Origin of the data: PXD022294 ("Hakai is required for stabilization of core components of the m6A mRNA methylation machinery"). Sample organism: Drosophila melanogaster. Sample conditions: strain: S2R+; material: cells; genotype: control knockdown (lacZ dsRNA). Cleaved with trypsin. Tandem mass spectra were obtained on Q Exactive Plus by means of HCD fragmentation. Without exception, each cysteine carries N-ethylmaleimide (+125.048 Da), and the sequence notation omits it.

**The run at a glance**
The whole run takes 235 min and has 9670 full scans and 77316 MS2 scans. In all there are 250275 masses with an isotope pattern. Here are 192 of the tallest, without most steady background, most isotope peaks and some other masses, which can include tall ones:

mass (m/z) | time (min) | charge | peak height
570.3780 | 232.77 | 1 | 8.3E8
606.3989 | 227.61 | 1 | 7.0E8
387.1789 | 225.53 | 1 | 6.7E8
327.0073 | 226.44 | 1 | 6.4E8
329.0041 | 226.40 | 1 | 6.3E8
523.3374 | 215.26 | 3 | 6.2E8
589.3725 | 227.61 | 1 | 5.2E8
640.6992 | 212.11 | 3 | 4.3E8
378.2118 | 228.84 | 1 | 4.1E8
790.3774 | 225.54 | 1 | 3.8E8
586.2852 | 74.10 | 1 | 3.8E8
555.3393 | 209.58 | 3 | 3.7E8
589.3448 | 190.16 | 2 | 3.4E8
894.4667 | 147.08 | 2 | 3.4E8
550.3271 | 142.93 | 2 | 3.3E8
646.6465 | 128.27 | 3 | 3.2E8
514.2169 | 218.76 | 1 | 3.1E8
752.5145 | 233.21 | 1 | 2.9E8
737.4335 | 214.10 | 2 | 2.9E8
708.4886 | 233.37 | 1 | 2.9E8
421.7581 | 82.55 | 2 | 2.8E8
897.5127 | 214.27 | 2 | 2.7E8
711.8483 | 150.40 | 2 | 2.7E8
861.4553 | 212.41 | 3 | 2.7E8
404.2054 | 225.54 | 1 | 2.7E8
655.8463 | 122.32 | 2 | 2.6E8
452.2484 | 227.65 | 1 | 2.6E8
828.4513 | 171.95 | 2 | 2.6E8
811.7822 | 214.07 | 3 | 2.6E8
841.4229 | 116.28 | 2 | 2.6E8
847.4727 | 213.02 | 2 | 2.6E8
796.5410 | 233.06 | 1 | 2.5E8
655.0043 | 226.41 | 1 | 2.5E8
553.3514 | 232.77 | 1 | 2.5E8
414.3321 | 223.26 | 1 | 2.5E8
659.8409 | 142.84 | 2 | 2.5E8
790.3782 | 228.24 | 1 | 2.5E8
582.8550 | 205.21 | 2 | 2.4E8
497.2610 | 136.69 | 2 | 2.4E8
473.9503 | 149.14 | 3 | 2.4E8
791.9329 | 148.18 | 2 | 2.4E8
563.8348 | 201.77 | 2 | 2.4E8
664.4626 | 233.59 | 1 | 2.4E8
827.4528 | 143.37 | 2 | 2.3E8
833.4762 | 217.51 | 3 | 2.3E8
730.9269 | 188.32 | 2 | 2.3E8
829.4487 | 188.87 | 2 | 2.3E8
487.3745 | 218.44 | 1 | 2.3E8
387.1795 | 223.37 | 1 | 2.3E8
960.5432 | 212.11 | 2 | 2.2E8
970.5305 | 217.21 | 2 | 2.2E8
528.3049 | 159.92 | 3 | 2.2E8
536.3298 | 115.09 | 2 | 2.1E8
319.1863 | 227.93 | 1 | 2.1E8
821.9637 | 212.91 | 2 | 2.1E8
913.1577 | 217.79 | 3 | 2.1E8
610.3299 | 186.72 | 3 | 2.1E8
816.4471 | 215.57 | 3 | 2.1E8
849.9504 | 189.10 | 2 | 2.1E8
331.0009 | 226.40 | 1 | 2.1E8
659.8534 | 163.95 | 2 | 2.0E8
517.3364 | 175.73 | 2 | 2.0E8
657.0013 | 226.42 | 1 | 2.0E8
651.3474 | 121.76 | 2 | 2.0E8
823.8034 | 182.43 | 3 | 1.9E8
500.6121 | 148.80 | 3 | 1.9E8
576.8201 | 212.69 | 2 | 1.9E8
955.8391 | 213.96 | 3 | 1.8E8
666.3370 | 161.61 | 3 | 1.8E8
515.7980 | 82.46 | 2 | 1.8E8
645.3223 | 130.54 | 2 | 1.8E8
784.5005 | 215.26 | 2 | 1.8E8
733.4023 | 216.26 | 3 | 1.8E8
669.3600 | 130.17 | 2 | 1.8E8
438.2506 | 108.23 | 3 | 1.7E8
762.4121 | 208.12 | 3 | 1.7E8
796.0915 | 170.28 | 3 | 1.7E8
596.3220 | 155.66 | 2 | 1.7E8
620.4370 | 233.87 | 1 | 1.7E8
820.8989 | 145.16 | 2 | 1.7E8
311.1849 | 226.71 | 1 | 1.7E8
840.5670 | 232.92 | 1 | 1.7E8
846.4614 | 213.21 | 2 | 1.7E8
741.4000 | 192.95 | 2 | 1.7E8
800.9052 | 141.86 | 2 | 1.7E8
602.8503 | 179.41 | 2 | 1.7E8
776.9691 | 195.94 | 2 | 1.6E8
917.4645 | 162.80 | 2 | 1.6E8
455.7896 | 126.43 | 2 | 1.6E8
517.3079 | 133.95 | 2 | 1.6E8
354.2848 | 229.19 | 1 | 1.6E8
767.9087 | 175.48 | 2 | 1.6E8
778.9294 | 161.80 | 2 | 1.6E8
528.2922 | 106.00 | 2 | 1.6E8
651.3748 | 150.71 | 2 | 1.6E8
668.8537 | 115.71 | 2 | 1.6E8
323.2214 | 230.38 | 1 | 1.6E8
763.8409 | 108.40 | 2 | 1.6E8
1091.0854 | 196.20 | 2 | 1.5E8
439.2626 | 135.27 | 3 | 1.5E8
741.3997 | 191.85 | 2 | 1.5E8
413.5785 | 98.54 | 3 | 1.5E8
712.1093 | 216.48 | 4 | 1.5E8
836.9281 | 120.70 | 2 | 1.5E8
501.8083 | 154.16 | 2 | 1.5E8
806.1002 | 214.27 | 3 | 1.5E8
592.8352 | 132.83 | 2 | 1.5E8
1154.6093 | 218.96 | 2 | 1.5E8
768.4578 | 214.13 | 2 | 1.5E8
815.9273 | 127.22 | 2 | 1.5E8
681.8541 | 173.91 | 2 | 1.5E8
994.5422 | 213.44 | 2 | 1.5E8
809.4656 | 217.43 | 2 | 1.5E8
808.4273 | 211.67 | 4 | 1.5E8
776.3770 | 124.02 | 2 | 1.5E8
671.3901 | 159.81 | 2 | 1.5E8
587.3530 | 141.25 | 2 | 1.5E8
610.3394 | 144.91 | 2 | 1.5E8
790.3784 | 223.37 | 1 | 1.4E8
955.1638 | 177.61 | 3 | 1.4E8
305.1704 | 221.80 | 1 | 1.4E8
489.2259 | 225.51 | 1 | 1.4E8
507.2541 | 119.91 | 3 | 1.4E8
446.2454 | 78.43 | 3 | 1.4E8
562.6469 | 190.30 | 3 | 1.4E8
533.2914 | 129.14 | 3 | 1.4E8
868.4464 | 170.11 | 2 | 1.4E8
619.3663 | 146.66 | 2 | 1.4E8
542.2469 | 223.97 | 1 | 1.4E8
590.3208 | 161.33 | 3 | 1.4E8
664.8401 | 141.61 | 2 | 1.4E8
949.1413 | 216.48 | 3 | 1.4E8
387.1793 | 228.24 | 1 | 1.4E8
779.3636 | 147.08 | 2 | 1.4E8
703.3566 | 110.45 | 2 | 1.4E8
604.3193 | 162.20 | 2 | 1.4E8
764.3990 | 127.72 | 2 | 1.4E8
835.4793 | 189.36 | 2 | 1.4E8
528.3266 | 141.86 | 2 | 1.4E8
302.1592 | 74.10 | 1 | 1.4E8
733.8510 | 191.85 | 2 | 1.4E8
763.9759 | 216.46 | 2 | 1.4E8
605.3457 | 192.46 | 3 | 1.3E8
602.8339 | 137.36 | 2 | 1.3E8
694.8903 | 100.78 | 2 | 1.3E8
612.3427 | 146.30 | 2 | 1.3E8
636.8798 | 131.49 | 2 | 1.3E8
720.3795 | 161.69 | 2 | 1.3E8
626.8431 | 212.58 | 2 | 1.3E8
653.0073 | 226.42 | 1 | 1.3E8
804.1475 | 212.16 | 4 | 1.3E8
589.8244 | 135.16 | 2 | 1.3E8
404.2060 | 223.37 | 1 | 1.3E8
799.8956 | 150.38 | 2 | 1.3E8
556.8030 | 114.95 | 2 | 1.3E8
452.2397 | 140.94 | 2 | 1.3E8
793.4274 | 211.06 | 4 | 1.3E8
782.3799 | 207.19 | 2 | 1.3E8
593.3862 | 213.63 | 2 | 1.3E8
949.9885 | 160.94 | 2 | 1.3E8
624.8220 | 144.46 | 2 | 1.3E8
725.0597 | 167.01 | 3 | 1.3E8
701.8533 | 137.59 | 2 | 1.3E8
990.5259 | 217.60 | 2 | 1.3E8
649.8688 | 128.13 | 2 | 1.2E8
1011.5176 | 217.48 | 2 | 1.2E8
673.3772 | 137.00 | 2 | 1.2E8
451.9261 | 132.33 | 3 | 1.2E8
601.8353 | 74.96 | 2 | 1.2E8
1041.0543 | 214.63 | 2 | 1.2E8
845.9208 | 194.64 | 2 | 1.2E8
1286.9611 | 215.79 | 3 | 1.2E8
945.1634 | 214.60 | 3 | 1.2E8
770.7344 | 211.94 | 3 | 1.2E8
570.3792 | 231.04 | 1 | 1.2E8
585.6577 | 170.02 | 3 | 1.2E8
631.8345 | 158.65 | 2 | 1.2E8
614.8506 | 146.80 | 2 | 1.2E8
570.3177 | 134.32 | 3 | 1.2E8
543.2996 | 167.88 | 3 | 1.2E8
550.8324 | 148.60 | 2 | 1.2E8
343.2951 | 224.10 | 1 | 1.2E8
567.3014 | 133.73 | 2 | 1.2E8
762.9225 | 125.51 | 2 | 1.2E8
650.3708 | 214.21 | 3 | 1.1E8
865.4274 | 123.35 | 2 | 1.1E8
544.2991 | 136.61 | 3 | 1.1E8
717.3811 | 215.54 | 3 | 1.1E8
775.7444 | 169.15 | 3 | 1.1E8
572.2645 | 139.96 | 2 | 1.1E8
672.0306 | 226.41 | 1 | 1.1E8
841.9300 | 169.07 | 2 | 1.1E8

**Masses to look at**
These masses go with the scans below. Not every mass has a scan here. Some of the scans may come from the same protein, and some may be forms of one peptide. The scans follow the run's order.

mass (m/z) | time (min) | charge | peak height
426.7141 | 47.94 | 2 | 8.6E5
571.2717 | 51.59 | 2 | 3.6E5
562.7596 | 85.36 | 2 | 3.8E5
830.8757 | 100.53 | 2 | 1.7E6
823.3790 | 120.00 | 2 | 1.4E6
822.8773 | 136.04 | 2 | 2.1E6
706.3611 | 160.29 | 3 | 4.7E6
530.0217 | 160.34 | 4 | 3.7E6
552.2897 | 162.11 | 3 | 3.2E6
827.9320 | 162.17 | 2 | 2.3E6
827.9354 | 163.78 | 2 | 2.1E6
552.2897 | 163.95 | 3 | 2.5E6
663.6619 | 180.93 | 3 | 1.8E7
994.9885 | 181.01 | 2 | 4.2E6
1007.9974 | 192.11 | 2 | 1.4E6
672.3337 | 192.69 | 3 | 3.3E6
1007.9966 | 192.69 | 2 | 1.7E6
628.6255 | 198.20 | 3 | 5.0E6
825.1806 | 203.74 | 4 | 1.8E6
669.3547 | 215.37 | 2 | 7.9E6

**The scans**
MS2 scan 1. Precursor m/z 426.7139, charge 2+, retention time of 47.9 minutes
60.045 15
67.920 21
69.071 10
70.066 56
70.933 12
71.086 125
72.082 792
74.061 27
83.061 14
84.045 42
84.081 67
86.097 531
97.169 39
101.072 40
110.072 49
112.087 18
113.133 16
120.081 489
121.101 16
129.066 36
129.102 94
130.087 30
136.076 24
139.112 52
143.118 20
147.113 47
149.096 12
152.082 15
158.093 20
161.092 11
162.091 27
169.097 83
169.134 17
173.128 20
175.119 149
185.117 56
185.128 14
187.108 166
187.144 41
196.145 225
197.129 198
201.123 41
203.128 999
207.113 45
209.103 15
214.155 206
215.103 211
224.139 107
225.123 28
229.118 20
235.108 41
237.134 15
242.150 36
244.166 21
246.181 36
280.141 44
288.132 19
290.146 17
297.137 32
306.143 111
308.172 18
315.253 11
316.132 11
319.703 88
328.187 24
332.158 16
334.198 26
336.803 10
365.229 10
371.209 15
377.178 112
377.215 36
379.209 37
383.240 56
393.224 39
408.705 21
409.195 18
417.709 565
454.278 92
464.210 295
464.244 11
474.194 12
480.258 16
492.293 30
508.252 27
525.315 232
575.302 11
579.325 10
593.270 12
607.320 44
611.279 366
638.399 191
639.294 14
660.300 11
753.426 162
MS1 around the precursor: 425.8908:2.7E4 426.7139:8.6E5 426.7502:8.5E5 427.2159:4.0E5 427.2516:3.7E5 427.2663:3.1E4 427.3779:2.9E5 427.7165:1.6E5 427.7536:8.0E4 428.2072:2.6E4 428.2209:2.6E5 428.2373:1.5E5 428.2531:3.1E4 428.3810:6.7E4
Peak annotations:
- 175.119: y1+
- 290.146: y2+
- 377.178: y3+
- 464.210: y4+
- 611.279: y5+
- 306.143: y5++
- 242.150: b2+
- 158.093: y1-NH3+
- 593.270: y5-H2O+
- 297.137: y5-H2O++
- 224.139: b2-H2O+
- 225.123: b2-NH3+
- 371.209: b3-H2O+
- 660.300: b6-H2O+
- 101.072: a1+
- 214.155: a2+
- 417.709: precursor-H2O++
- 60.045: immonium S
- 84.045: immonium Q-NH3
- 86.097: immonium L/I
- 112.087: immonium R-NH3
- 120.081: immonium F
Best candidate: QIFSSDR
Certainty: confident

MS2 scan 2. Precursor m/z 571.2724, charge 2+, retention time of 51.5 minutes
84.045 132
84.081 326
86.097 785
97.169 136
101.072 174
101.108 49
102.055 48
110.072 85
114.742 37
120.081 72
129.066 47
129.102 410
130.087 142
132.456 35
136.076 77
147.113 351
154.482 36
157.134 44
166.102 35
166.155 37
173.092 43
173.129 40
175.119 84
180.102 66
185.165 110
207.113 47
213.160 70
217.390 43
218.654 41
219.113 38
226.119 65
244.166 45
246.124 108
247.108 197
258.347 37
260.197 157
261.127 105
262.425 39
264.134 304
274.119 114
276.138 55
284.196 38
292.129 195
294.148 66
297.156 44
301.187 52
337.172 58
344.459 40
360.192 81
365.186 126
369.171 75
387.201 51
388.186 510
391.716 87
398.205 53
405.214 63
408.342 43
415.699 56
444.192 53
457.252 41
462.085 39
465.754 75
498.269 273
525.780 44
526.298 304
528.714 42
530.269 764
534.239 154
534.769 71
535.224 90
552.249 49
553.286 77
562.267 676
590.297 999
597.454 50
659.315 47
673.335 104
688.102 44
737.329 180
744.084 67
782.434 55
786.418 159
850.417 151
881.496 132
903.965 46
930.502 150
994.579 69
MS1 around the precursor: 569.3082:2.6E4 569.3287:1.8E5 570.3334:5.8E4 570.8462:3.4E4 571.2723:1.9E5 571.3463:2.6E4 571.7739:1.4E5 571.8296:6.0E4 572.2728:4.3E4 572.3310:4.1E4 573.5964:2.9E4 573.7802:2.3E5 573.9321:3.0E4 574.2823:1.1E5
Peak annotations:
- 147.113: y1+
- 294.148: y2+
- 365.186: y3+
- 590.297: y5+
- 737.329: y6+
- 369.171: y6++
- 850.417: y7+
- 292.129: b2+
- 405.214: b3+
- 552.249: b4+
- 129.102: y1-H2O+
- 130.087: y1-NH3+
- 276.138: y2-H2O+
- 301.187: y3-CH4SO+
- 526.298: y5-CH4SO+
- 673.335: y6-CH4SO+
- 337.172: y6-CH4SO++
- 786.418: y7-CH4SO+
- 274.119: b2-H2O+
- 387.201: b3-H2O+
- 388.186: b3-NH3+
- 534.239: b4-H2O+
- 535.224: b4-NH3+
- 101.072: a1+
- 264.134: a2+
- 562.267: precursor-H2O++
- 226.119: int PQ
- 261.127: int LM[+15.9949]
- 297.156: int PQA
- 444.192: int M[+15.9949]PQA
- 84.045: immonium Q-NH3
- 84.081: immonium K-NH3
- 86.097: immonium L/I
- 101.108: immonium K
- 136.076: immonium Y
Best candidate: QYLM[+15.9949]PQAM[+15.9949]K
Certainty: confident

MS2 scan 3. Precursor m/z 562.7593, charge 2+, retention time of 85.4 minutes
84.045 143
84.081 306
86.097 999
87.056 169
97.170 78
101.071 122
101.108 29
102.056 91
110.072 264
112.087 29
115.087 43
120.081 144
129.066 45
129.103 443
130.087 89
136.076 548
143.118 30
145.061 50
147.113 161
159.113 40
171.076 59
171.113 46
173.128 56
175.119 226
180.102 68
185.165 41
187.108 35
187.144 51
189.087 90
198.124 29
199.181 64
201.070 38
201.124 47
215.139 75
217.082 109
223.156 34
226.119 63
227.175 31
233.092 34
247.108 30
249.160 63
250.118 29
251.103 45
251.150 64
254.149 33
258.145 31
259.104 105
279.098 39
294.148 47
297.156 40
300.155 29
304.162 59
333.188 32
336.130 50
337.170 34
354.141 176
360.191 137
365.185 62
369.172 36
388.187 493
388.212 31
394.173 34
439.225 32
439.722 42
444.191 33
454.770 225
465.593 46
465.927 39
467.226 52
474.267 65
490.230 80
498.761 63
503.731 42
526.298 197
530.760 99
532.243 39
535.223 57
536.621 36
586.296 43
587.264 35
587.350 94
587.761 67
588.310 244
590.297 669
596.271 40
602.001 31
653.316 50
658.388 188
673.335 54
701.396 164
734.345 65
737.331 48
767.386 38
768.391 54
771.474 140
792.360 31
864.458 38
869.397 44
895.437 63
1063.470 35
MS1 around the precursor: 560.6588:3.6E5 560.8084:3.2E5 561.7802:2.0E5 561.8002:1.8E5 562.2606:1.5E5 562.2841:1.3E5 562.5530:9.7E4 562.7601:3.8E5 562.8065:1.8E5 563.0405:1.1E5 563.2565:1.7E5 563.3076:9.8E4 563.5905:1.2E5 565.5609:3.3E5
Compared with scan 2, the neutral mass is about 17.03 Da lighter. Shared peaks include scan 2's y1+, y2+, y3+, y5+, y6+ and y6++. Moved by the same mass: scan 2's b3+ to 388.187, b4+ to 535.223.
Peak annotations:
- 147.113: y1+
- 294.148: y2+
- 365.185: y3+
- 590.297: y5+
- 737.331: y6+
- 369.172: y6++
- 388.187: b3+
- 535.223: b4+
- 129.103: y1-H2O+
- 130.087: y1-NH3+
- 526.298: y5-CH4SO+
- 673.335: y6-CH4SO+
- 337.170: y6-CH4SO++
- 84.045: a1+
- 247.108: a2+
- 360.191: a3+
- 530.760: precursor-CH4SO++
- 297.156: int PQA
- 444.191: int M[+15.9949]PQA
- 84.081: immonium K-NH3
- 86.097: immonium L/I
- 101.071: immonium Q
- 101.108: immonium K
- 136.076: immonium Y
Best candidate: [-17.0265]-QYLM[+15.9949]PQAM[+15.9949]K
Certainty: confident

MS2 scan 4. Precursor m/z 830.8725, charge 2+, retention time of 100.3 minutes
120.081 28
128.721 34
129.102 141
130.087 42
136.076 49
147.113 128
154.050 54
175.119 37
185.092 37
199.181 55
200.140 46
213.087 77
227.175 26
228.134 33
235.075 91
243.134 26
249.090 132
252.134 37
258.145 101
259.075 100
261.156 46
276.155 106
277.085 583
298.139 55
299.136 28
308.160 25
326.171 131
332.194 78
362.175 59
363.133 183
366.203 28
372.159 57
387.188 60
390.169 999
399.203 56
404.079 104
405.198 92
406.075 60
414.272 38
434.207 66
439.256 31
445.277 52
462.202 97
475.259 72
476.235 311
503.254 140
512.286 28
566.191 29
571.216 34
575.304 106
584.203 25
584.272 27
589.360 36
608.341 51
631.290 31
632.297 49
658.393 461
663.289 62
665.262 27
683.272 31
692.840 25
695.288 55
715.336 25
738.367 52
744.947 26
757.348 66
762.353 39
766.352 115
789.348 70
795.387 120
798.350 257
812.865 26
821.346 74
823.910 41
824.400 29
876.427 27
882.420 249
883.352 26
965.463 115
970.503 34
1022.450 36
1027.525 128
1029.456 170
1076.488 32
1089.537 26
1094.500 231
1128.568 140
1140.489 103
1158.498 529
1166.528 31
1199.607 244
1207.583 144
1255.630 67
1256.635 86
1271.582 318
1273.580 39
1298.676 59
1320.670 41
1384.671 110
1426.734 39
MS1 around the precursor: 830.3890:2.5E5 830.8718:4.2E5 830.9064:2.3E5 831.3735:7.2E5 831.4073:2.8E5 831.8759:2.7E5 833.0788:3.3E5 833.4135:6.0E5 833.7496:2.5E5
Peak annotations:
- 147.113: y1+
- 276.155: y2+
- 405.198: y3+
- 476.235: y4+
- 575.304: y5+
- 738.367: y6+
- 795.387: y7+
- 882.420: y8+
- 1029.456: y9+
- 1158.498: y10+
- 1271.582: y11+
- 1384.671: y12+
- 692.840: y12++
- 277.085: b2+
- 390.169: b3+
- 503.254: b4+
- 632.297: b5+
- 129.102: y1-H2O+
- 130.087: y1-NH3+
- 258.145: y2-H2O+
- 387.188: y3-H2O+
- 965.463: y9-CH4SO+
- 1094.500: y10-CH4SO+
- 1140.489: y10-H2O+
- 1207.583: y11-CH4SO+
- 1320.670: y12-CH4SO+
- 213.087: b2-CH4SO+
- 259.075: b2-H2O+
- 326.171: b3-CH4SO+
- 372.159: b3-H2O+
- 439.256: b4-CH4SO+
- 715.336: b6-CH4SO+
- 1022.450: b9-CH4SO+
- 249.090: a2+
- 362.175: a3+
- 475.259: a4+
- 199.181: int LI-CO
- 227.175: int LI
- 243.134: int EL
- 136.076: immonium Y
Best candidate: M[+15.9949]ELIEM[+15.9949]SGYVAEEK
Certainty: confident
Another precursor seems to contribute: SM[+15.9949]QVATGAQYYIAGGK/2 at m/z 830.90, with b2+ 235.075, y3+ 261.156, y4+ 332.194, b3+ 363.133, y5+ 445.277, b4+ 462.202, y6+ 608.341, y9+ 970.503, y10+ 1027.525, y11+ 1128.568, y12+ 1199.607, y13+ 1298.676, y14+ 1426.734

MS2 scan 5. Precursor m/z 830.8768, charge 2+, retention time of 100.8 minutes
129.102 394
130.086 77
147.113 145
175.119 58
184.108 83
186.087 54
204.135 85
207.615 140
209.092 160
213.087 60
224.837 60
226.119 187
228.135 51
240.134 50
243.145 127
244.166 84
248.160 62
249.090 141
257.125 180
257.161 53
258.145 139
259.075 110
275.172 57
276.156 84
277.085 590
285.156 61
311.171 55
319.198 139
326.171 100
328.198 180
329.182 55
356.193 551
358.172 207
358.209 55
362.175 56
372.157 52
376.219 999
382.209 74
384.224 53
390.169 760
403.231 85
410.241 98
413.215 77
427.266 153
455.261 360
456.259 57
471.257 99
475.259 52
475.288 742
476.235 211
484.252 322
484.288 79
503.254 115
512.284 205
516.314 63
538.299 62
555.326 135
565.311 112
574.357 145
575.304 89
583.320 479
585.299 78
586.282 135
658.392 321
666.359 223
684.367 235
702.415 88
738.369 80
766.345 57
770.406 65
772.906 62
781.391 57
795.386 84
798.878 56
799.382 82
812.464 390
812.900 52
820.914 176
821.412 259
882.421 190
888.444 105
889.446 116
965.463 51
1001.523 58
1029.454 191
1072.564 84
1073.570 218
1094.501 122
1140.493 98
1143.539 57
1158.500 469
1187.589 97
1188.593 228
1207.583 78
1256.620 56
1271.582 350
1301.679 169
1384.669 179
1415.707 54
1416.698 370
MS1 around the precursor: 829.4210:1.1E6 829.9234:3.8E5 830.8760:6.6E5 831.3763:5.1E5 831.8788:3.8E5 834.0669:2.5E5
The same precursor as scan 4. The peaks in common include scan 4's y5+, y6+, y7+, y8+, y9+, y10+, y11+ and y12+.
Peak annotations:
- 147.113: y1+
- 276.156: y2+
- 476.235: y4+
- 575.304: y5+
- 738.369: y6+
- 795.386: y7+
- 882.421: y8+
- 1029.454: y9+
- 1158.500: y10+
- 1271.582: y11+
- 1384.669: y12+
- 277.085: b2+
- 390.169: b3+
- 503.254: b4+
- 129.102: y1-H2O+
- 130.086: y1-NH3+
- 258.145: y2-H2O+
- 965.463: y9-CH4SO+
- 1094.501: y10-CH4SO+
- 1140.493: y10-H2O+
- 1207.583: y11-CH4SO+
- 213.087: b2-CH4SO+
- 259.075: b2-H2O+
- 326.171: b3-CH4SO+
- 372.157: b3-H2O+
- 249.090: a2+
- 362.175: a3+
- 475.259: a4+
- 798.878: precursor-CH4SO++
- 799.382: precursor-CH4SO++ 13C
Best candidate: M[+15.9949]ELIEM[+15.9949]SGYVAEEK
Certainty: confident
Another precursor seems to contribute: NKDIDALNEELQQK/2 at m/z 829.42, with b2+ 243.145, y2+ 275.172, b3+ 358.172, y3+ 403.231, b4+ 471.257, y4+ 516.314, b5+ 586.282, b7+ 770.406, y7+ 888.444, y8+ 1001.523, y9+ 1072.564, y10+ 1187.589, y12+ 1415.707

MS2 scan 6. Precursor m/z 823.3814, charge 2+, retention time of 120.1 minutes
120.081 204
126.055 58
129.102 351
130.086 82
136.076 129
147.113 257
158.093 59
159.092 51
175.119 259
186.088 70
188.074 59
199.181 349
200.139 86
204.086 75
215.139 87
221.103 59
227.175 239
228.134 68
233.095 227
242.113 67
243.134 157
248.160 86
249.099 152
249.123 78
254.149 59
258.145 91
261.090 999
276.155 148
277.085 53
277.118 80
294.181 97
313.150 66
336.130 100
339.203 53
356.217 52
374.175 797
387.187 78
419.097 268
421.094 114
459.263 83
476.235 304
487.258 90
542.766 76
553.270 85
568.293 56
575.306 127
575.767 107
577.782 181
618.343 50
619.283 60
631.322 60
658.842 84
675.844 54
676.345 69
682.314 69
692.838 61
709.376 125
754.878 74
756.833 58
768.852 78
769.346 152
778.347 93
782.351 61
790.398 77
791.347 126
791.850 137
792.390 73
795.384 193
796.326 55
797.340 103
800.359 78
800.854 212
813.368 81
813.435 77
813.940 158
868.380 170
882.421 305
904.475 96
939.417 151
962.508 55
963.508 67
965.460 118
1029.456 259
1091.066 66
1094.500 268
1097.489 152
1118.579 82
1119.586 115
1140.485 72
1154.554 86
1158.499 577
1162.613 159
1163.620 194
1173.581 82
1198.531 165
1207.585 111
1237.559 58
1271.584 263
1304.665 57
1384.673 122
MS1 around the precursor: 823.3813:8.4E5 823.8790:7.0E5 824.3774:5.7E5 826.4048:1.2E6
Peak annotations:
- 147.113: y1+
- 276.155: y2+
- 476.235: y4+
- 575.306: y5+
- 795.384: y7+
- 882.421: y8+
- 1029.456: y9+
- 1158.499: y10+
- 1271.584: y11+
- 1384.673: y12+
- 692.838: y12++
- 261.090: b2+
- 374.175: b3+
- 487.258: b4+
- 129.102: y1-H2O+
- 130.086: y1-NH3+
- 258.145: y2-H2O+
- 387.187: y3-H2O+
- 965.460: y9-CH4SO+
- 1094.500: y10-CH4SO+
- 1140.485: y10-H2O+
- 1207.585: y11-CH4SO+
- 233.095: a2+
- 459.263: a4+
- 356.217: int ELI
- 136.076: immonium Y
Best candidate: MELIEM[+15.9949]SGYVAEEK picked at isotope +1
Certainty: confident

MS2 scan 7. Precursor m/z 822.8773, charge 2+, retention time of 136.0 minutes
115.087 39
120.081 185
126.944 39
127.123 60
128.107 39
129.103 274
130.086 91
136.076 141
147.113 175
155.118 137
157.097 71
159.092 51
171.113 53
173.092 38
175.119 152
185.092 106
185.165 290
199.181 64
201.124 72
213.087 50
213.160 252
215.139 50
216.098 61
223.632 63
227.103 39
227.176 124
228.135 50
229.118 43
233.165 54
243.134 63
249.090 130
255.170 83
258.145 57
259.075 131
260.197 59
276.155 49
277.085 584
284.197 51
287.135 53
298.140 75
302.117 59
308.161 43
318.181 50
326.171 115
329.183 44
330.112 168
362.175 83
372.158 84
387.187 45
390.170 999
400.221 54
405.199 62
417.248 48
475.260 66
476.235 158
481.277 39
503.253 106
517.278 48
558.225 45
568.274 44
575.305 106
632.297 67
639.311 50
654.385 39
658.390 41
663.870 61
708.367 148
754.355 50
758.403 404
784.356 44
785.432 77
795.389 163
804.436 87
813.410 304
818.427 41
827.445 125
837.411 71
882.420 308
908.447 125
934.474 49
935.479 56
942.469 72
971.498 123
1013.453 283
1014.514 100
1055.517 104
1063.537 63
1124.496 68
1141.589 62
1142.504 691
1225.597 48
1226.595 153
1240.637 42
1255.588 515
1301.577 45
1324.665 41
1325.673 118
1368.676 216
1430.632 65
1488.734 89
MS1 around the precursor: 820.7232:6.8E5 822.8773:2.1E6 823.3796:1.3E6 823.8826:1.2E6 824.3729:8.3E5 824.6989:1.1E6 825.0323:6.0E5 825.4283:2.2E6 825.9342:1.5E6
Against scan 4, this peptide measures about 15.99 Da lighter. Recurring here: that scan's b5+, y1+, y2+, y3+, y4+, y5+, y7+ and y8+. Moved by the same mass: scan 4's y9+ to 1013.453, y10+ to 1142.504, y11+ to 1255.588, y12+ to 1368.676.
Peak annotations:
- 147.113: y1+
- 276.155: y2+
- 405.199: y3+
- 476.235: y4+
- 575.305: y5+
- 795.389: y7+
- 882.420: y8+
- 1013.453: y9+
- 1142.504: y10+
- 1255.588: y11+
- 1368.676: y12+
- 277.085: b2+
- 390.170: b3+
- 503.253: b4+
- 632.297: b5+
- 129.103: y1-H2O+
- 130.086: y1-NH3+
- 258.145: y2-H2O+
- 387.187: y3-H2O+
- 1124.496: y10-H2O+
- 213.087: b2-CH4SO+
- 259.075: b2-H2O+
- 326.171: b3-CH4SO+
- 372.158: b3-H2O+
- 249.090: a2+
- 362.175: a3+
- 475.260: a4+
- 171.113: int VA
- 199.181: int LI-CO
- 215.139: int EL-CO
- 227.176: int LI
- 243.134: int EL
- 136.076: immonium Y
Best candidate: M[+15.9949]ELIEMSGYVAEEK
Certainty: confident

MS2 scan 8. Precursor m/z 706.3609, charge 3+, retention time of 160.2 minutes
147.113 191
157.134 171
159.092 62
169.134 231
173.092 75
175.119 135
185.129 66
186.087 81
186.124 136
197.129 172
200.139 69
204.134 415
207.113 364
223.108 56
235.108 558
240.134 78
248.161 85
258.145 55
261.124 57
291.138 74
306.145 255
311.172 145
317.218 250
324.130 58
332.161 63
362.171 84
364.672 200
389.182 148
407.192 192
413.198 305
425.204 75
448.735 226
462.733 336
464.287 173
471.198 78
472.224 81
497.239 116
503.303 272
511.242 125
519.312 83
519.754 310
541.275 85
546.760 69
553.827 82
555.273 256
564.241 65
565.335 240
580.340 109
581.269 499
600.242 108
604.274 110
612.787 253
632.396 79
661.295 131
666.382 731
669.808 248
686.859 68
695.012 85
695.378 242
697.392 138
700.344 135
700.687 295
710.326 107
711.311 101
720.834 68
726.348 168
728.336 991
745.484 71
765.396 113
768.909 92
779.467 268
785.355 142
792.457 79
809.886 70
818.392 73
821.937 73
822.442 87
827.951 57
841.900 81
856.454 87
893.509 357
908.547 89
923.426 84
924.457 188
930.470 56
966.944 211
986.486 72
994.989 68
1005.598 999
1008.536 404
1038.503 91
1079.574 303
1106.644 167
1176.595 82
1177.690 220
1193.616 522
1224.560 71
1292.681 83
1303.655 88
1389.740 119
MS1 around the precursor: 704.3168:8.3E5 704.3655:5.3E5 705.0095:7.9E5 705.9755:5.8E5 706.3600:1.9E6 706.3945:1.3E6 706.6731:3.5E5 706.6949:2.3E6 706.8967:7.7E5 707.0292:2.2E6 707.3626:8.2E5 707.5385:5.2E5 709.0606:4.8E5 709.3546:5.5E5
Peak annotations:
- 147.113: y1+
- 204.134: y2+
- 317.218: y3+
- 464.287: y4+
- 565.335: y5+
- 666.382: y6+
- 779.467: y7+
- 893.509: y8+
- 1008.536: y9+
- 1079.574: y10+
- 1193.616: y11+
- 1292.681: y12+
- 1389.740: y13+
- 695.378: y13++
- 768.909: y14++
- 930.470: y17++
- 994.989: y18++
- 258.145: b2+
- 581.269: b5+
- 291.138: b5++
- 728.336: b6+
- 364.672: b6++
- 413.198: b7++
- 924.457: b8+
- 462.733: b8++
- 1038.503: b9+
- 519.754: b9++
- 555.273: b10++
- 1224.560: b11+
- 612.787: b11++
- 669.808: b12++
- 726.348: b13++
- 186.124: y2-H2O+
- 1176.595: y11-NH3+
- 686.859: y13-NH3++
- 986.486: y18-NH3++
- 240.134: b2-H2O+
- 564.241: b5-NH3+
- 710.326: b6-H2O+
- 711.311: b6-NH3+
- 511.242: b9-NH3++
- 546.760: b10-NH3++
- 604.274: b11-NH3++
- 661.295: b12-NH3++
- 818.392: b15-H2O++
- 700.344: a6+
- 700.687: precursor-NH3+++
- 169.134: int PV-CO
- 186.087: int NA
- 197.129: int PV
- 311.172: int PVN
- 324.130: int GEH
- 471.198: int GEHF
- 497.239: int PVNAD
Best candidate: KEGEHFPVNADNLTTFLGK
Certainty: confident
Another precursor seems to contribute: YAATPYLLTAVTK/2 at m/z 706.40, with b2+ 235.108, y2+ 248.161, b3+ 306.145, b4+ 407.192, y5+ 519.312, y6+ 632.396, y7+ 745.484, y8+ 908.547, y9+ 1005.598, y10+ 1106.644, y11+ 1177.690

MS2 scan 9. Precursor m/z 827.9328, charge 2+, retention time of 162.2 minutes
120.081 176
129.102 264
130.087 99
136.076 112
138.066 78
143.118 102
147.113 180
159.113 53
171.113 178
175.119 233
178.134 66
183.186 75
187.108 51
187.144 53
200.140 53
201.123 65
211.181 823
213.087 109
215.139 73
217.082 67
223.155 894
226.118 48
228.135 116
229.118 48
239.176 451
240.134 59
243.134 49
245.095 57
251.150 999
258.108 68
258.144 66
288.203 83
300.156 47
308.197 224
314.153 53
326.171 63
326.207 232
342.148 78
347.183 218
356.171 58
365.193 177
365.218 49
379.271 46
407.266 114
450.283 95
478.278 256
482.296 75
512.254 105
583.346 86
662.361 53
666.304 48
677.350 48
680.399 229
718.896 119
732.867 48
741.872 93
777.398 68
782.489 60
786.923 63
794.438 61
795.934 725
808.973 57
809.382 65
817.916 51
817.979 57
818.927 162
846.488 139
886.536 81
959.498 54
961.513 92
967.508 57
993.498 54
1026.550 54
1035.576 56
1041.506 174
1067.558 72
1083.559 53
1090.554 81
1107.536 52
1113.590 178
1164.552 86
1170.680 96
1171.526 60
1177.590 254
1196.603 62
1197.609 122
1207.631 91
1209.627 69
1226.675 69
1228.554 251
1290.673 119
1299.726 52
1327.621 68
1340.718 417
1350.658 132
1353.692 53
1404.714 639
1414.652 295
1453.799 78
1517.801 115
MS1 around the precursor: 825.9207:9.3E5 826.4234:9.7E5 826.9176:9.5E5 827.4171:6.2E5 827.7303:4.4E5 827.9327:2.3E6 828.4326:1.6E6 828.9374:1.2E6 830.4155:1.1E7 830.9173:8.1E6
Peak annotations:
- 175.119: y1+
- 288.203: y2+
- 662.361: y5+
- 846.488: y7+
- 961.513: y8+
- 1090.554: y9+
- 1177.590: y10+
- 1290.673: y11+
- 1404.714: y12+
- 1517.801: y13+
- 251.150: b2+
- 365.193: b3+
- 478.278: b4+
- 809.382: b7+
- 993.498: b9+
- 1107.536: b10+
- 782.489: y7-CH4SO+
- 1113.590: y10-CH4SO+
- 1226.675: y11-CH4SO+
- 1340.718: y12-CH4SO+
- 1453.799: y13-CH4SO+
- 347.183: b3-H2O+
- 223.155: a2+
- 450.283: a4+
- 795.934: precursor-CH4SO++
- 818.927: precursor-H2O++
- 300.156: int DAL
Best candidate: HINISEDALNM[+15.9949]LIR
Certainty: confident

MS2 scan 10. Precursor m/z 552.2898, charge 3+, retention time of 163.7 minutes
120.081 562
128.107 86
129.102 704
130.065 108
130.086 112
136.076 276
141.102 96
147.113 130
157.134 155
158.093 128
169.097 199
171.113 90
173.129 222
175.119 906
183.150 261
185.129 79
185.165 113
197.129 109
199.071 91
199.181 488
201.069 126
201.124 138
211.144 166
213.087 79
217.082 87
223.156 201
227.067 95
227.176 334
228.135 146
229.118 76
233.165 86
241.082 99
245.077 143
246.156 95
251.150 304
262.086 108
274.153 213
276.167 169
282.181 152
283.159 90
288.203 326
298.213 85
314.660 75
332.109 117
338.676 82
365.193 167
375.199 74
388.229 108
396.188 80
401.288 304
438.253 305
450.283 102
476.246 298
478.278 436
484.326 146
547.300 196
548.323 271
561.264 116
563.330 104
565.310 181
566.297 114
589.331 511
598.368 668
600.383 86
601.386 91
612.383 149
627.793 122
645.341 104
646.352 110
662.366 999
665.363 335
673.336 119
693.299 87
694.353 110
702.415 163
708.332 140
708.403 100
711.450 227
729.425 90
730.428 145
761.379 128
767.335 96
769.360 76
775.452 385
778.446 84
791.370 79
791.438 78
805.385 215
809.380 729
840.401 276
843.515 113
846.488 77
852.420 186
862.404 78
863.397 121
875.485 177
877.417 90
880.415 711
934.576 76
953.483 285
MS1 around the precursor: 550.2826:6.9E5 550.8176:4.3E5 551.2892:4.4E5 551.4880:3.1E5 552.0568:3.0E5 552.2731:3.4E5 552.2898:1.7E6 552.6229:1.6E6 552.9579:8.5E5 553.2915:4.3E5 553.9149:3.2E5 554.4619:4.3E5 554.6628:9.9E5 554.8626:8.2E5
Same neutral mass as scan 9, at another charge, but 2 min later. Recurring here: that scan's b2+, b3+, b4+, b7+, y1+, y2+, y5+ and y7+.
Peak annotations:
- 175.119: y1+
- 288.203: y2+
- 401.288: y3+
- 548.323: y4+
- 662.366: y5+
- 775.452: y6+
- 388.229: y6++
- 846.488: y7+
- 251.150: b2+
- 365.193: b3+
- 478.278: b4+
- 565.310: b5+
- 283.159: b5++
- 694.353: b6+
- 809.380: b7+
- 880.415: b8+
- 627.793: b11++
- 158.093: y1-NH3+
- 484.326: y4-CH4SO+
- 598.368: y5-CH4SO+
- 645.341: y5-NH3+
- 711.450: y6-CH4SO+
- 547.300: b5-H2O+
- 274.153: b5-H2O++
- 338.676: b6-H2O++
- 791.370: b7-H2O+
- 396.188: b7-H2O++
- 862.404: b8-H2O+
- 863.397: b8-NH3+
- 223.156: a2+
- 450.283: a4+
- 852.420: a8+
- 332.109: int SED
Best candidate: HINISEDALNM[+15.9949]LIR
Certainty: confident

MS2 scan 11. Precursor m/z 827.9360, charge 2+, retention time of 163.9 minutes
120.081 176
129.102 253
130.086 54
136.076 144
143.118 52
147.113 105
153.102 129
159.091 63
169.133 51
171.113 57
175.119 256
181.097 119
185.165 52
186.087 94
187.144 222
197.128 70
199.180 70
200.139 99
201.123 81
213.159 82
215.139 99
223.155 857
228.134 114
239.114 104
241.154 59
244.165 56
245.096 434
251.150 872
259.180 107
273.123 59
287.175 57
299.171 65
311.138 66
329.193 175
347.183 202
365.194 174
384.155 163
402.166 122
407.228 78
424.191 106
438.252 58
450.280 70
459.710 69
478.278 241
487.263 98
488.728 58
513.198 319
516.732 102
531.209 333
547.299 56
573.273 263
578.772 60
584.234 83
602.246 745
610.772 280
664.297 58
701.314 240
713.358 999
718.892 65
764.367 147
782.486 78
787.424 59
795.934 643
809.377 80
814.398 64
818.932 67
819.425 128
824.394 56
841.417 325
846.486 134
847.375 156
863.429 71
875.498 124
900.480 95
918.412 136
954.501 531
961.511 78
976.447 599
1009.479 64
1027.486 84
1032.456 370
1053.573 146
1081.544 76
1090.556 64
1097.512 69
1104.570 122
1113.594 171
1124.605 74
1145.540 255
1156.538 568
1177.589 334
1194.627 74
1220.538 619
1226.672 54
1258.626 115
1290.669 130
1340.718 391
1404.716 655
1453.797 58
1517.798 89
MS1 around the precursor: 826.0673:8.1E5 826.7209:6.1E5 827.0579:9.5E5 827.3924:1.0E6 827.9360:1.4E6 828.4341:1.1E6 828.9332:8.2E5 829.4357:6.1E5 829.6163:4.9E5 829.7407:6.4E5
The same precursor as scan 9, but 2 min later. The peaks in common include scan 9's y1+, y7+, y8+, y9+, y10+, y11+, y12+ and y13+.
Peak annotations:
- 175.119: y1+
- 846.486: y7+
- 961.511: y8+
- 1090.556: y9+
- 1177.589: y10+
- 1290.669: y11+
- 1404.716: y12+
- 1517.798: y13+
- 251.150: b2+
- 365.194: b3+
- 478.278: b4+
- 809.377: b7+
- 782.486: y7-CH4SO+
- 1113.594: y10-CH4SO+
- 1226.672: y11-CH4SO+
- 1340.718: y12-CH4SO+
- 1453.797: y13-CH4SO+
- 347.183: b3-H2O+
- 547.299: b5-H2O+
- 223.155: a2+
- 450.280: a4+
- 795.934: precursor-CH4SO++
- 818.932: precursor-H2O++
- 819.425: precursor-NH3++
- 299.171: int ALN
Best candidate: HINISEDALNM[+15.9949]LIR
Certainty: confident
Another precursor seems to contribute: THFM[+15.9949]SNLANLIPM[+15.9949]PDYNQSPR/3 at m/z 826.72, with b2+ 239.114, y4+ 487.263, y6+ 764.367, b7+ 847.375, b8+ 918.412, y8+ 976.447, b9+ 1032.456, b10+ 1145.540, y10+ 1220.538, b11+ 1258.626

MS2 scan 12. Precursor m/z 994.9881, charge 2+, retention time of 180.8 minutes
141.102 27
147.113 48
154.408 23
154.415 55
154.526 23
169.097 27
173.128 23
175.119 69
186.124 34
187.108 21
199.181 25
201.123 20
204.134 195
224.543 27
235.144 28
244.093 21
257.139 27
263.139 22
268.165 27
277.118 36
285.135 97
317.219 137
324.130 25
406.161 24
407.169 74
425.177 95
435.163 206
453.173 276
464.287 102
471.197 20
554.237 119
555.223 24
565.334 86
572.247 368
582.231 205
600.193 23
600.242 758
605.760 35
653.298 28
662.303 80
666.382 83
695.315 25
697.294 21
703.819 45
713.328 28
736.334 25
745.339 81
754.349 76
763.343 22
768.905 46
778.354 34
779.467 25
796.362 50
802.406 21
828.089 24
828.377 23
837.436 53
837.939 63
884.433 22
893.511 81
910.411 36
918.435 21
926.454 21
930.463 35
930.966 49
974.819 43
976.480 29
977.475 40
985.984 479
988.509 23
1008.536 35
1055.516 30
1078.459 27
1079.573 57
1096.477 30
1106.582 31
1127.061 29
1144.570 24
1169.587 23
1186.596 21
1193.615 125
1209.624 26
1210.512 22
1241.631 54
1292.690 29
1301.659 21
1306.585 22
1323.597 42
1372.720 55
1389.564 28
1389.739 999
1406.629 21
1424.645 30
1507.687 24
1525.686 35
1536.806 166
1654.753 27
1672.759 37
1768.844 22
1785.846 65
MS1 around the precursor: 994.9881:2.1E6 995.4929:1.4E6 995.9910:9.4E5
Relative to scan 8, this peptide measures about 128.10 Da lighter. Recurring here: scan 8's y8+, y9+, y10+, y11+, y12+, y13+, y14++ and y17++. Shifted by that mass: scan 8's b5+ to 453.173 (b4+ here), b6+ to 600.242 (b5+ here), b8+ to 796.362 (b7+ here), b9+ to 910.411 (b8+ here), b11+ to 1096.477 (b10+ here).
Peak annotations:
- 147.113: y1+
- 204.134: y2+
- 317.219: y3+
- 464.287: y4+
- 565.334: y5+
- 666.382: y6+
- 779.467: y7+
- 893.511: y8+
- 1008.536: y9+
- 1079.573: y10+
- 1193.615: y11+
- 1292.690: y12+
- 1389.739: y13+
- 1536.806: y14+
- 768.905: y14++
- 837.436: y15++
- 930.463: y17++
- 453.173: b4+
- 600.242: b5+
- 697.294: b6+
- 796.362: b7+
- 910.411: b8+
- 1096.477: b10+
- 1210.512: b11+
- 605.760: b11++
- 1323.597: b12+
- 662.303: b12++
- 1424.645: b13+
- 1525.686: b14+
- 763.343: b14++
- 1672.759: b15+
- 1785.846: b16+
- 186.124: y2-H2O+
- 187.108: y2-NH3+
- 1372.720: y13-NH3+
- 435.163: b4-H2O+
- 582.231: b5-H2O+
- 778.354: b7-H2O+
- 1078.459: b10-H2O+
- 653.298: b12-H2O++
- 1406.629: b13-H2O+
- 703.819: b13-H2O++
- 1507.687: b14-H2O+
- 754.349: b14-H2O++
- 1654.753: b15-H2O+
- 828.377: b15-NH3++
- 425.177: a4+
- 572.247: a5+
- 985.984: precursor-H2O++
- 257.139: int HF-CO
- 285.135: int HF
- 324.130: int GEH
- 471.197: int GEHF
- 837.939: y15++ 13C
- 930.966: y17++ 13C
Best candidate: EGEHFPVNADNLTTFLGK
Certainty: confident

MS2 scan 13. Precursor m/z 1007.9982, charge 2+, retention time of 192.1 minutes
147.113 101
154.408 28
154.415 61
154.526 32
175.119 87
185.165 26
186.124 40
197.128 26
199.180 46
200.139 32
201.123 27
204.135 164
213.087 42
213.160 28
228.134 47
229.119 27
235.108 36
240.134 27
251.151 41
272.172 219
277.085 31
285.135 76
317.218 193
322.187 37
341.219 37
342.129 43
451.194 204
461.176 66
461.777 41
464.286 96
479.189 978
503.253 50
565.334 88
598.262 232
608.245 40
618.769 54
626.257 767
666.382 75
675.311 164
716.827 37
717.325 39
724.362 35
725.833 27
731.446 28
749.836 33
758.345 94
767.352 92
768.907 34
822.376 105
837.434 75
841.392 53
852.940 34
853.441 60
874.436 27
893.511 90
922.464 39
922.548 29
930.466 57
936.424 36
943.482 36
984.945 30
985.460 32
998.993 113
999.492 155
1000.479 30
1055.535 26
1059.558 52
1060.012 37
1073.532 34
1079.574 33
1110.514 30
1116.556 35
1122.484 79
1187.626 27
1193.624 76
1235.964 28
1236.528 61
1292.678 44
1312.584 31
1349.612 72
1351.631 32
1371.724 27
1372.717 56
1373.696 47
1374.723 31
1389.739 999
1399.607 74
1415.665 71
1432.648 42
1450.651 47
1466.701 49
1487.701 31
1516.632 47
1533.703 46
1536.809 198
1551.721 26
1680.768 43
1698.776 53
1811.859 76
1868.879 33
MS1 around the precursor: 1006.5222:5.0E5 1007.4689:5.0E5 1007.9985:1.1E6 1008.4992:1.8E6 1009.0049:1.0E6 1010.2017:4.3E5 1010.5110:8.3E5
Compared with scan 12, this peptide measures about 26.02 Da heavier. Recurring here: scan 12's y10+, y11+, y12+, y13+, y14+, y14++, y15++ and y17++. Moved by the same mass: that scan's b4+ to 479.189, b5+ to 626.257, b7+ to 822.376, b8+ to 936.424, b10+ to 1122.484.
Peak annotations:
- 147.113: y1+
- 204.135: y2+
- 317.218: y3+
- 464.286: y4+
- 565.334: y5+
- 666.382: y6+
- 893.511: y8+
- 1079.574: y10+
- 1193.624: y11+
- 1292.678: y12+
- 1389.739: y13+
- 1536.809: y14+
- 768.907: y14++
- 837.434: y15++
- 930.466: y17++
- 213.087: b2+
- 342.129: b3+
- 479.189: b4+
- 626.257: b5+
- 822.376: b7+
- 936.424: b8+
- 1122.484: b10+
- 1236.528: b11+
- 618.769: b11++
- 1349.612: b12+
- 675.311: b12++
- 1450.651: b13+
- 725.833: b13++
- 1551.721: b14+
- 1698.776: b15+
- 1811.859: b16+
- 1868.879: b17+
- 186.124: y2-H2O+
- 1371.724: y13-H2O+
- 1372.717: y13-NH3+
- 461.176: b4-H2O+
- 608.245: b5-H2O+
- 1432.648: b13-H2O+
- 716.827: b13-H2O++
- 717.325: b13-NH3++
- 1533.703: b14-H2O+
- 767.352: b14-H2O++
- 1680.768: b15-H2O+
- 451.194: a4+
- 598.262: a5+
- 998.993: precursor-H2O++
- 999.492: precursor-NH3++
- 197.128: int PV
- 200.139: int NL-CO
- 228.134: int NL
- 285.135: int HF
Best candidate: [+26.0157]-EGEHFPVNADNLTTFLGK
Certainty: leaning

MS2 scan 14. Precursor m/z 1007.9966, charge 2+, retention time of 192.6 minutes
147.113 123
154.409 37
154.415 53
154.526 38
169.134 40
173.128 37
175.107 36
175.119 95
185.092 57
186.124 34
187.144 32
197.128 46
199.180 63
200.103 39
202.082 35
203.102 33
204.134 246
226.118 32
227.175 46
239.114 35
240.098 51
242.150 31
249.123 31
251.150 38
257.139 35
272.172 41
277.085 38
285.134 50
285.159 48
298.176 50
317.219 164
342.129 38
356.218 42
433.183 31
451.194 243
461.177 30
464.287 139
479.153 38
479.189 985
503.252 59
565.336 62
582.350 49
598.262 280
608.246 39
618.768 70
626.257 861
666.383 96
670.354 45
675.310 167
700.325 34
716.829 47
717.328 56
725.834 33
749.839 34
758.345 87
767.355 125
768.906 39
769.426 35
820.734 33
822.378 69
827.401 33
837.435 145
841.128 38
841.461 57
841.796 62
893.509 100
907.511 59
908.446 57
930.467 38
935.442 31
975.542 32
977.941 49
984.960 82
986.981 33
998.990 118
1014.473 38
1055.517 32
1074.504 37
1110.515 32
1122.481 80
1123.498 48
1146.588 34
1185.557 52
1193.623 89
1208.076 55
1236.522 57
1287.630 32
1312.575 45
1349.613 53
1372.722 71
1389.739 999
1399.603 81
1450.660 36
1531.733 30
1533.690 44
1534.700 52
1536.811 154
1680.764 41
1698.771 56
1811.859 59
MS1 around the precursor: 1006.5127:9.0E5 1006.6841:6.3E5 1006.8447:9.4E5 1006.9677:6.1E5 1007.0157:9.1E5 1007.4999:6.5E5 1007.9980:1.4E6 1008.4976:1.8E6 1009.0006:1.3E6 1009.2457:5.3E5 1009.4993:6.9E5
Compared with scan 12, the neutral mass is about 26.02 Da heavier. Shared peaks include scan 12's y6+, y8+, y11+, y13+, y14+, y14++, y15++ and y17++. Moved by the same mass: scan 12's b4+ to 479.189, b5+ to 626.257, b7+ to 822.378, b10+ to 1122.481, b11+ to 1236.522.
Peak annotations:
- 147.113: y1+
- 204.134: y2+
- 317.219: y3+
- 464.287: y4+
- 565.336: y5+
- 666.383: y6+
- 893.509: y8+
- 1193.623: y11+
- 1389.739: y13+
- 1536.811: y14+
- 768.906: y14++
- 837.435: y15++
- 930.467: y17++
- 342.129: b3+
- 479.189: b4+
- 626.257: b5+
- 822.378: b7+
- 1122.481: b10+
- 1236.522: b11+
- 618.768: b11++
- 1349.613: b12+
- 675.310: b12++
- 1450.660: b13+
- 725.834: b13++
- 1698.771: b15+
- 1811.859: b16+
- 186.124: y2-H2O+
- 1372.722: y13-NH3+
- 461.177: b4-H2O+
- 608.246: b5-H2O+
- 716.829: b13-H2O++
- 1533.690: b14-H2O+
- 767.355: b14-H2O++
- 1680.764: b15-H2O+
- 185.092: a2+
- 451.194: a4+
- 598.262: a5+
- 998.990: precursor-H2O++
- 169.134: int PV-CO
- 175.107: int TT-CO
- 197.128: int PV
- 203.102: int TT
- 249.123: int TF
- 257.139: int HF-CO
- 285.134: int HF
- 717.328: b13-H2O++ 13C
- 1534.700: b14-H2O+ 13C
Best candidate: [+26.0157]-EGEHFPVNADNLTTFLGK
Certainty: fairly confident

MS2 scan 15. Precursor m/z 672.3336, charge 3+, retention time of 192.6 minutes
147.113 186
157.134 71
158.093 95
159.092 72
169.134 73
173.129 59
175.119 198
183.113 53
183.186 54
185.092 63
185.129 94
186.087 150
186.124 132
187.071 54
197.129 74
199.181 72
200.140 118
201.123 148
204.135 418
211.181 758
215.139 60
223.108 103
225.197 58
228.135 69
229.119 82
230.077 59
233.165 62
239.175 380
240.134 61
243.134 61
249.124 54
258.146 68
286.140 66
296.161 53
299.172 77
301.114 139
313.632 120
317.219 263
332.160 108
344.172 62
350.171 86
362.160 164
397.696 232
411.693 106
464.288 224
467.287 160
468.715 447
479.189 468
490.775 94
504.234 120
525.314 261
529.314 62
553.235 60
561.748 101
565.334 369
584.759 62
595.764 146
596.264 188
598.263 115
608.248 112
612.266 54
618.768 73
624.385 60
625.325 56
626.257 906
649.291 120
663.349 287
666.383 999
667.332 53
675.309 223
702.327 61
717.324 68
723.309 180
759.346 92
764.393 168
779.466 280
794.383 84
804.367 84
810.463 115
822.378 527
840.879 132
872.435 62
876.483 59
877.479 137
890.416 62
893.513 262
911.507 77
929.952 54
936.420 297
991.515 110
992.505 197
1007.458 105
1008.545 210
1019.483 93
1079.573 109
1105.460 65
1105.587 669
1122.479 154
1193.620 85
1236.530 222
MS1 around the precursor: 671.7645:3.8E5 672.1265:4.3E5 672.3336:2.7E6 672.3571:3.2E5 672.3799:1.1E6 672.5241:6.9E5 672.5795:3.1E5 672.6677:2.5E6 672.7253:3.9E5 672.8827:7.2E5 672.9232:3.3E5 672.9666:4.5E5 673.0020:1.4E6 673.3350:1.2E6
The same neutral mass and time as scan 14, whose b12++, y2+, y3+, y4+, y5+, y6+, y8+ and y11+ are here too. So it is probably the same peptide, although on its own this scan gives no match.
Peak annotations: no ion series assigned
Best candidate: unknown

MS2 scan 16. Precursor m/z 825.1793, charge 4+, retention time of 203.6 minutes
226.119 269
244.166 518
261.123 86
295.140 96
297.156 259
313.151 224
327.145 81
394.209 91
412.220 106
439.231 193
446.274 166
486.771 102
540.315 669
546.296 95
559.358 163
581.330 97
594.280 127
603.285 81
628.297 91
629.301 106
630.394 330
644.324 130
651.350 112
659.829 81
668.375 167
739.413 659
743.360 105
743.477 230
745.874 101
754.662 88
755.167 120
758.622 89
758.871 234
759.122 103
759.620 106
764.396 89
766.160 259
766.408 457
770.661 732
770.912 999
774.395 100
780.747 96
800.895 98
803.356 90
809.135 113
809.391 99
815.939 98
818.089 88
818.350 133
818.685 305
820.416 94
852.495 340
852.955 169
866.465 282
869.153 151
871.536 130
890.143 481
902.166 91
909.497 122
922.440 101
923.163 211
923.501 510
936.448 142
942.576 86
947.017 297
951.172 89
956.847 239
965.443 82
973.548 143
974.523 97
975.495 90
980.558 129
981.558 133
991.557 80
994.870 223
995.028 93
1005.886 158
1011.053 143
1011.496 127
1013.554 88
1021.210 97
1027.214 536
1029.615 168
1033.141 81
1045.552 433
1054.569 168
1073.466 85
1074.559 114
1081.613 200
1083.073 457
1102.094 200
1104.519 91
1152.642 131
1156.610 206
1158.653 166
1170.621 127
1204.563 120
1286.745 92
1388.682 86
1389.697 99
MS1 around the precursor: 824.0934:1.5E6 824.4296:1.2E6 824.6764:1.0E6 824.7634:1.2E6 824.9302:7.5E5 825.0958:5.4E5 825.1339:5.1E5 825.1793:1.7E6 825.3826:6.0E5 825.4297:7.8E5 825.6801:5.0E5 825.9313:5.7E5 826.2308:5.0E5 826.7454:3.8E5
Peak annotations:
- 446.274: y4+
- 559.358: y5+
- 630.394: y6+
- 743.477: y7+
- 871.536: y8+
- 942.576: y9+
- 1029.615: y10+
- 1158.653: y11+
- 1286.745: y12+
- 852.955: y16++
- 909.497: y17++
- 995.028: y19++
- 1045.552: y20++
- 1102.094: y21++
- 1170.621: y22++
- 780.747: y22+++
- 866.465: y25+++
- 890.143: y26+++
- 923.163: y27+++
- 956.847: y28+++
- 994.870: y29+++
- 1027.214: y30+++
- 770.661: y30++++
- 628.297: b6+
- 815.939: y15-NH3++
- 1013.554: y20-CH4SO++
- 1204.563: b24-NH3++
- 820.416: precursor-NH3++++
- 295.140: int PNT-H2O
- 313.151: int PNT
- 412.220: int PNTV
- 629.301: b6+ 13C
- 770.912: y30++++ 13C
- 923.501: y27+++ 13C
Best candidate: TDPNTVAGSLHITGNLGDVM[+15.9949]KESAQIALTVAR picked at isotope +2
Certainty: confident

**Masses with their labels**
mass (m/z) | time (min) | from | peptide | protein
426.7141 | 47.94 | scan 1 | QIFSSDR | Lon
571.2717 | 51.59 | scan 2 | QYLM[+15.9949]PQAM[+15.9949]K | Lon
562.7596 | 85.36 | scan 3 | [-17.0265]-QYLM[+15.9949]PQAM[+15.9949]K | Lon
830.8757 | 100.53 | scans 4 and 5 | M[+15.9949]ELIEM[+15.9949]SGYVAEEK | Lon
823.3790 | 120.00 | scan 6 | MELIEM[+15.9949]SGYVAEEK picked at isotope +1 | Lon
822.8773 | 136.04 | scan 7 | M[+15.9949]ELIEMSGYVAEEK | Lon
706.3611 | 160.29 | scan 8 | KEGEHFPVNADNLTTFLGK | Lon
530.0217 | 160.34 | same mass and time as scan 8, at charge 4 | KEGEHFPVNADNLTTFLGK | Lon
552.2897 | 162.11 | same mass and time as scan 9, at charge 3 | HINISEDALNM[+15.9949]LIR | Lon
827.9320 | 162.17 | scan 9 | HINISEDALNM[+15.9949]LIR | Lon
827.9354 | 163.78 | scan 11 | HINISEDALNM[+15.9949]LIR | Lon
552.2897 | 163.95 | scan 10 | HINISEDALNM[+15.9949]LIR | Lon
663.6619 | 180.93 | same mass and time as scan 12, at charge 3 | EGEHFPVNADNLTTFLGK | Lon
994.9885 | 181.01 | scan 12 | EGEHFPVNADNLTTFLGK | Lon
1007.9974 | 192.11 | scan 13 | [+26.0157]-EGEHFPVNADNLTTFLGK (uncertain) | Lon, if the peptide is right
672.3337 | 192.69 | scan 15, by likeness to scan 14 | [+26.0157]-EGEHFPVNADNLTTFLGK | Lon
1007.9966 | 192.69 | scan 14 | [+26.0157]-EGEHFPVNADNLTTFLGK | Lon
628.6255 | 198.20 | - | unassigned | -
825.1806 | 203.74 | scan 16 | TDPNTVAGSLHITGNLGDVM[+15.9949]KESAQIALTVAR picked at isotope +2 | Lon
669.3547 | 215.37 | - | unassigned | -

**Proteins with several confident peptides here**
- Scans 1, 2, 3, 4, 5, 6, 7, 8, 9, 10, 11, 12, 14 and 16: 7 peptides of Lon protease homolog, mitochondrial (Lon, Q7KUT2). These scans cover residues 694-707, 713-721, 729-742, 771-796 and 834-865 of its 1024 residues. Scan 13 may belong here too.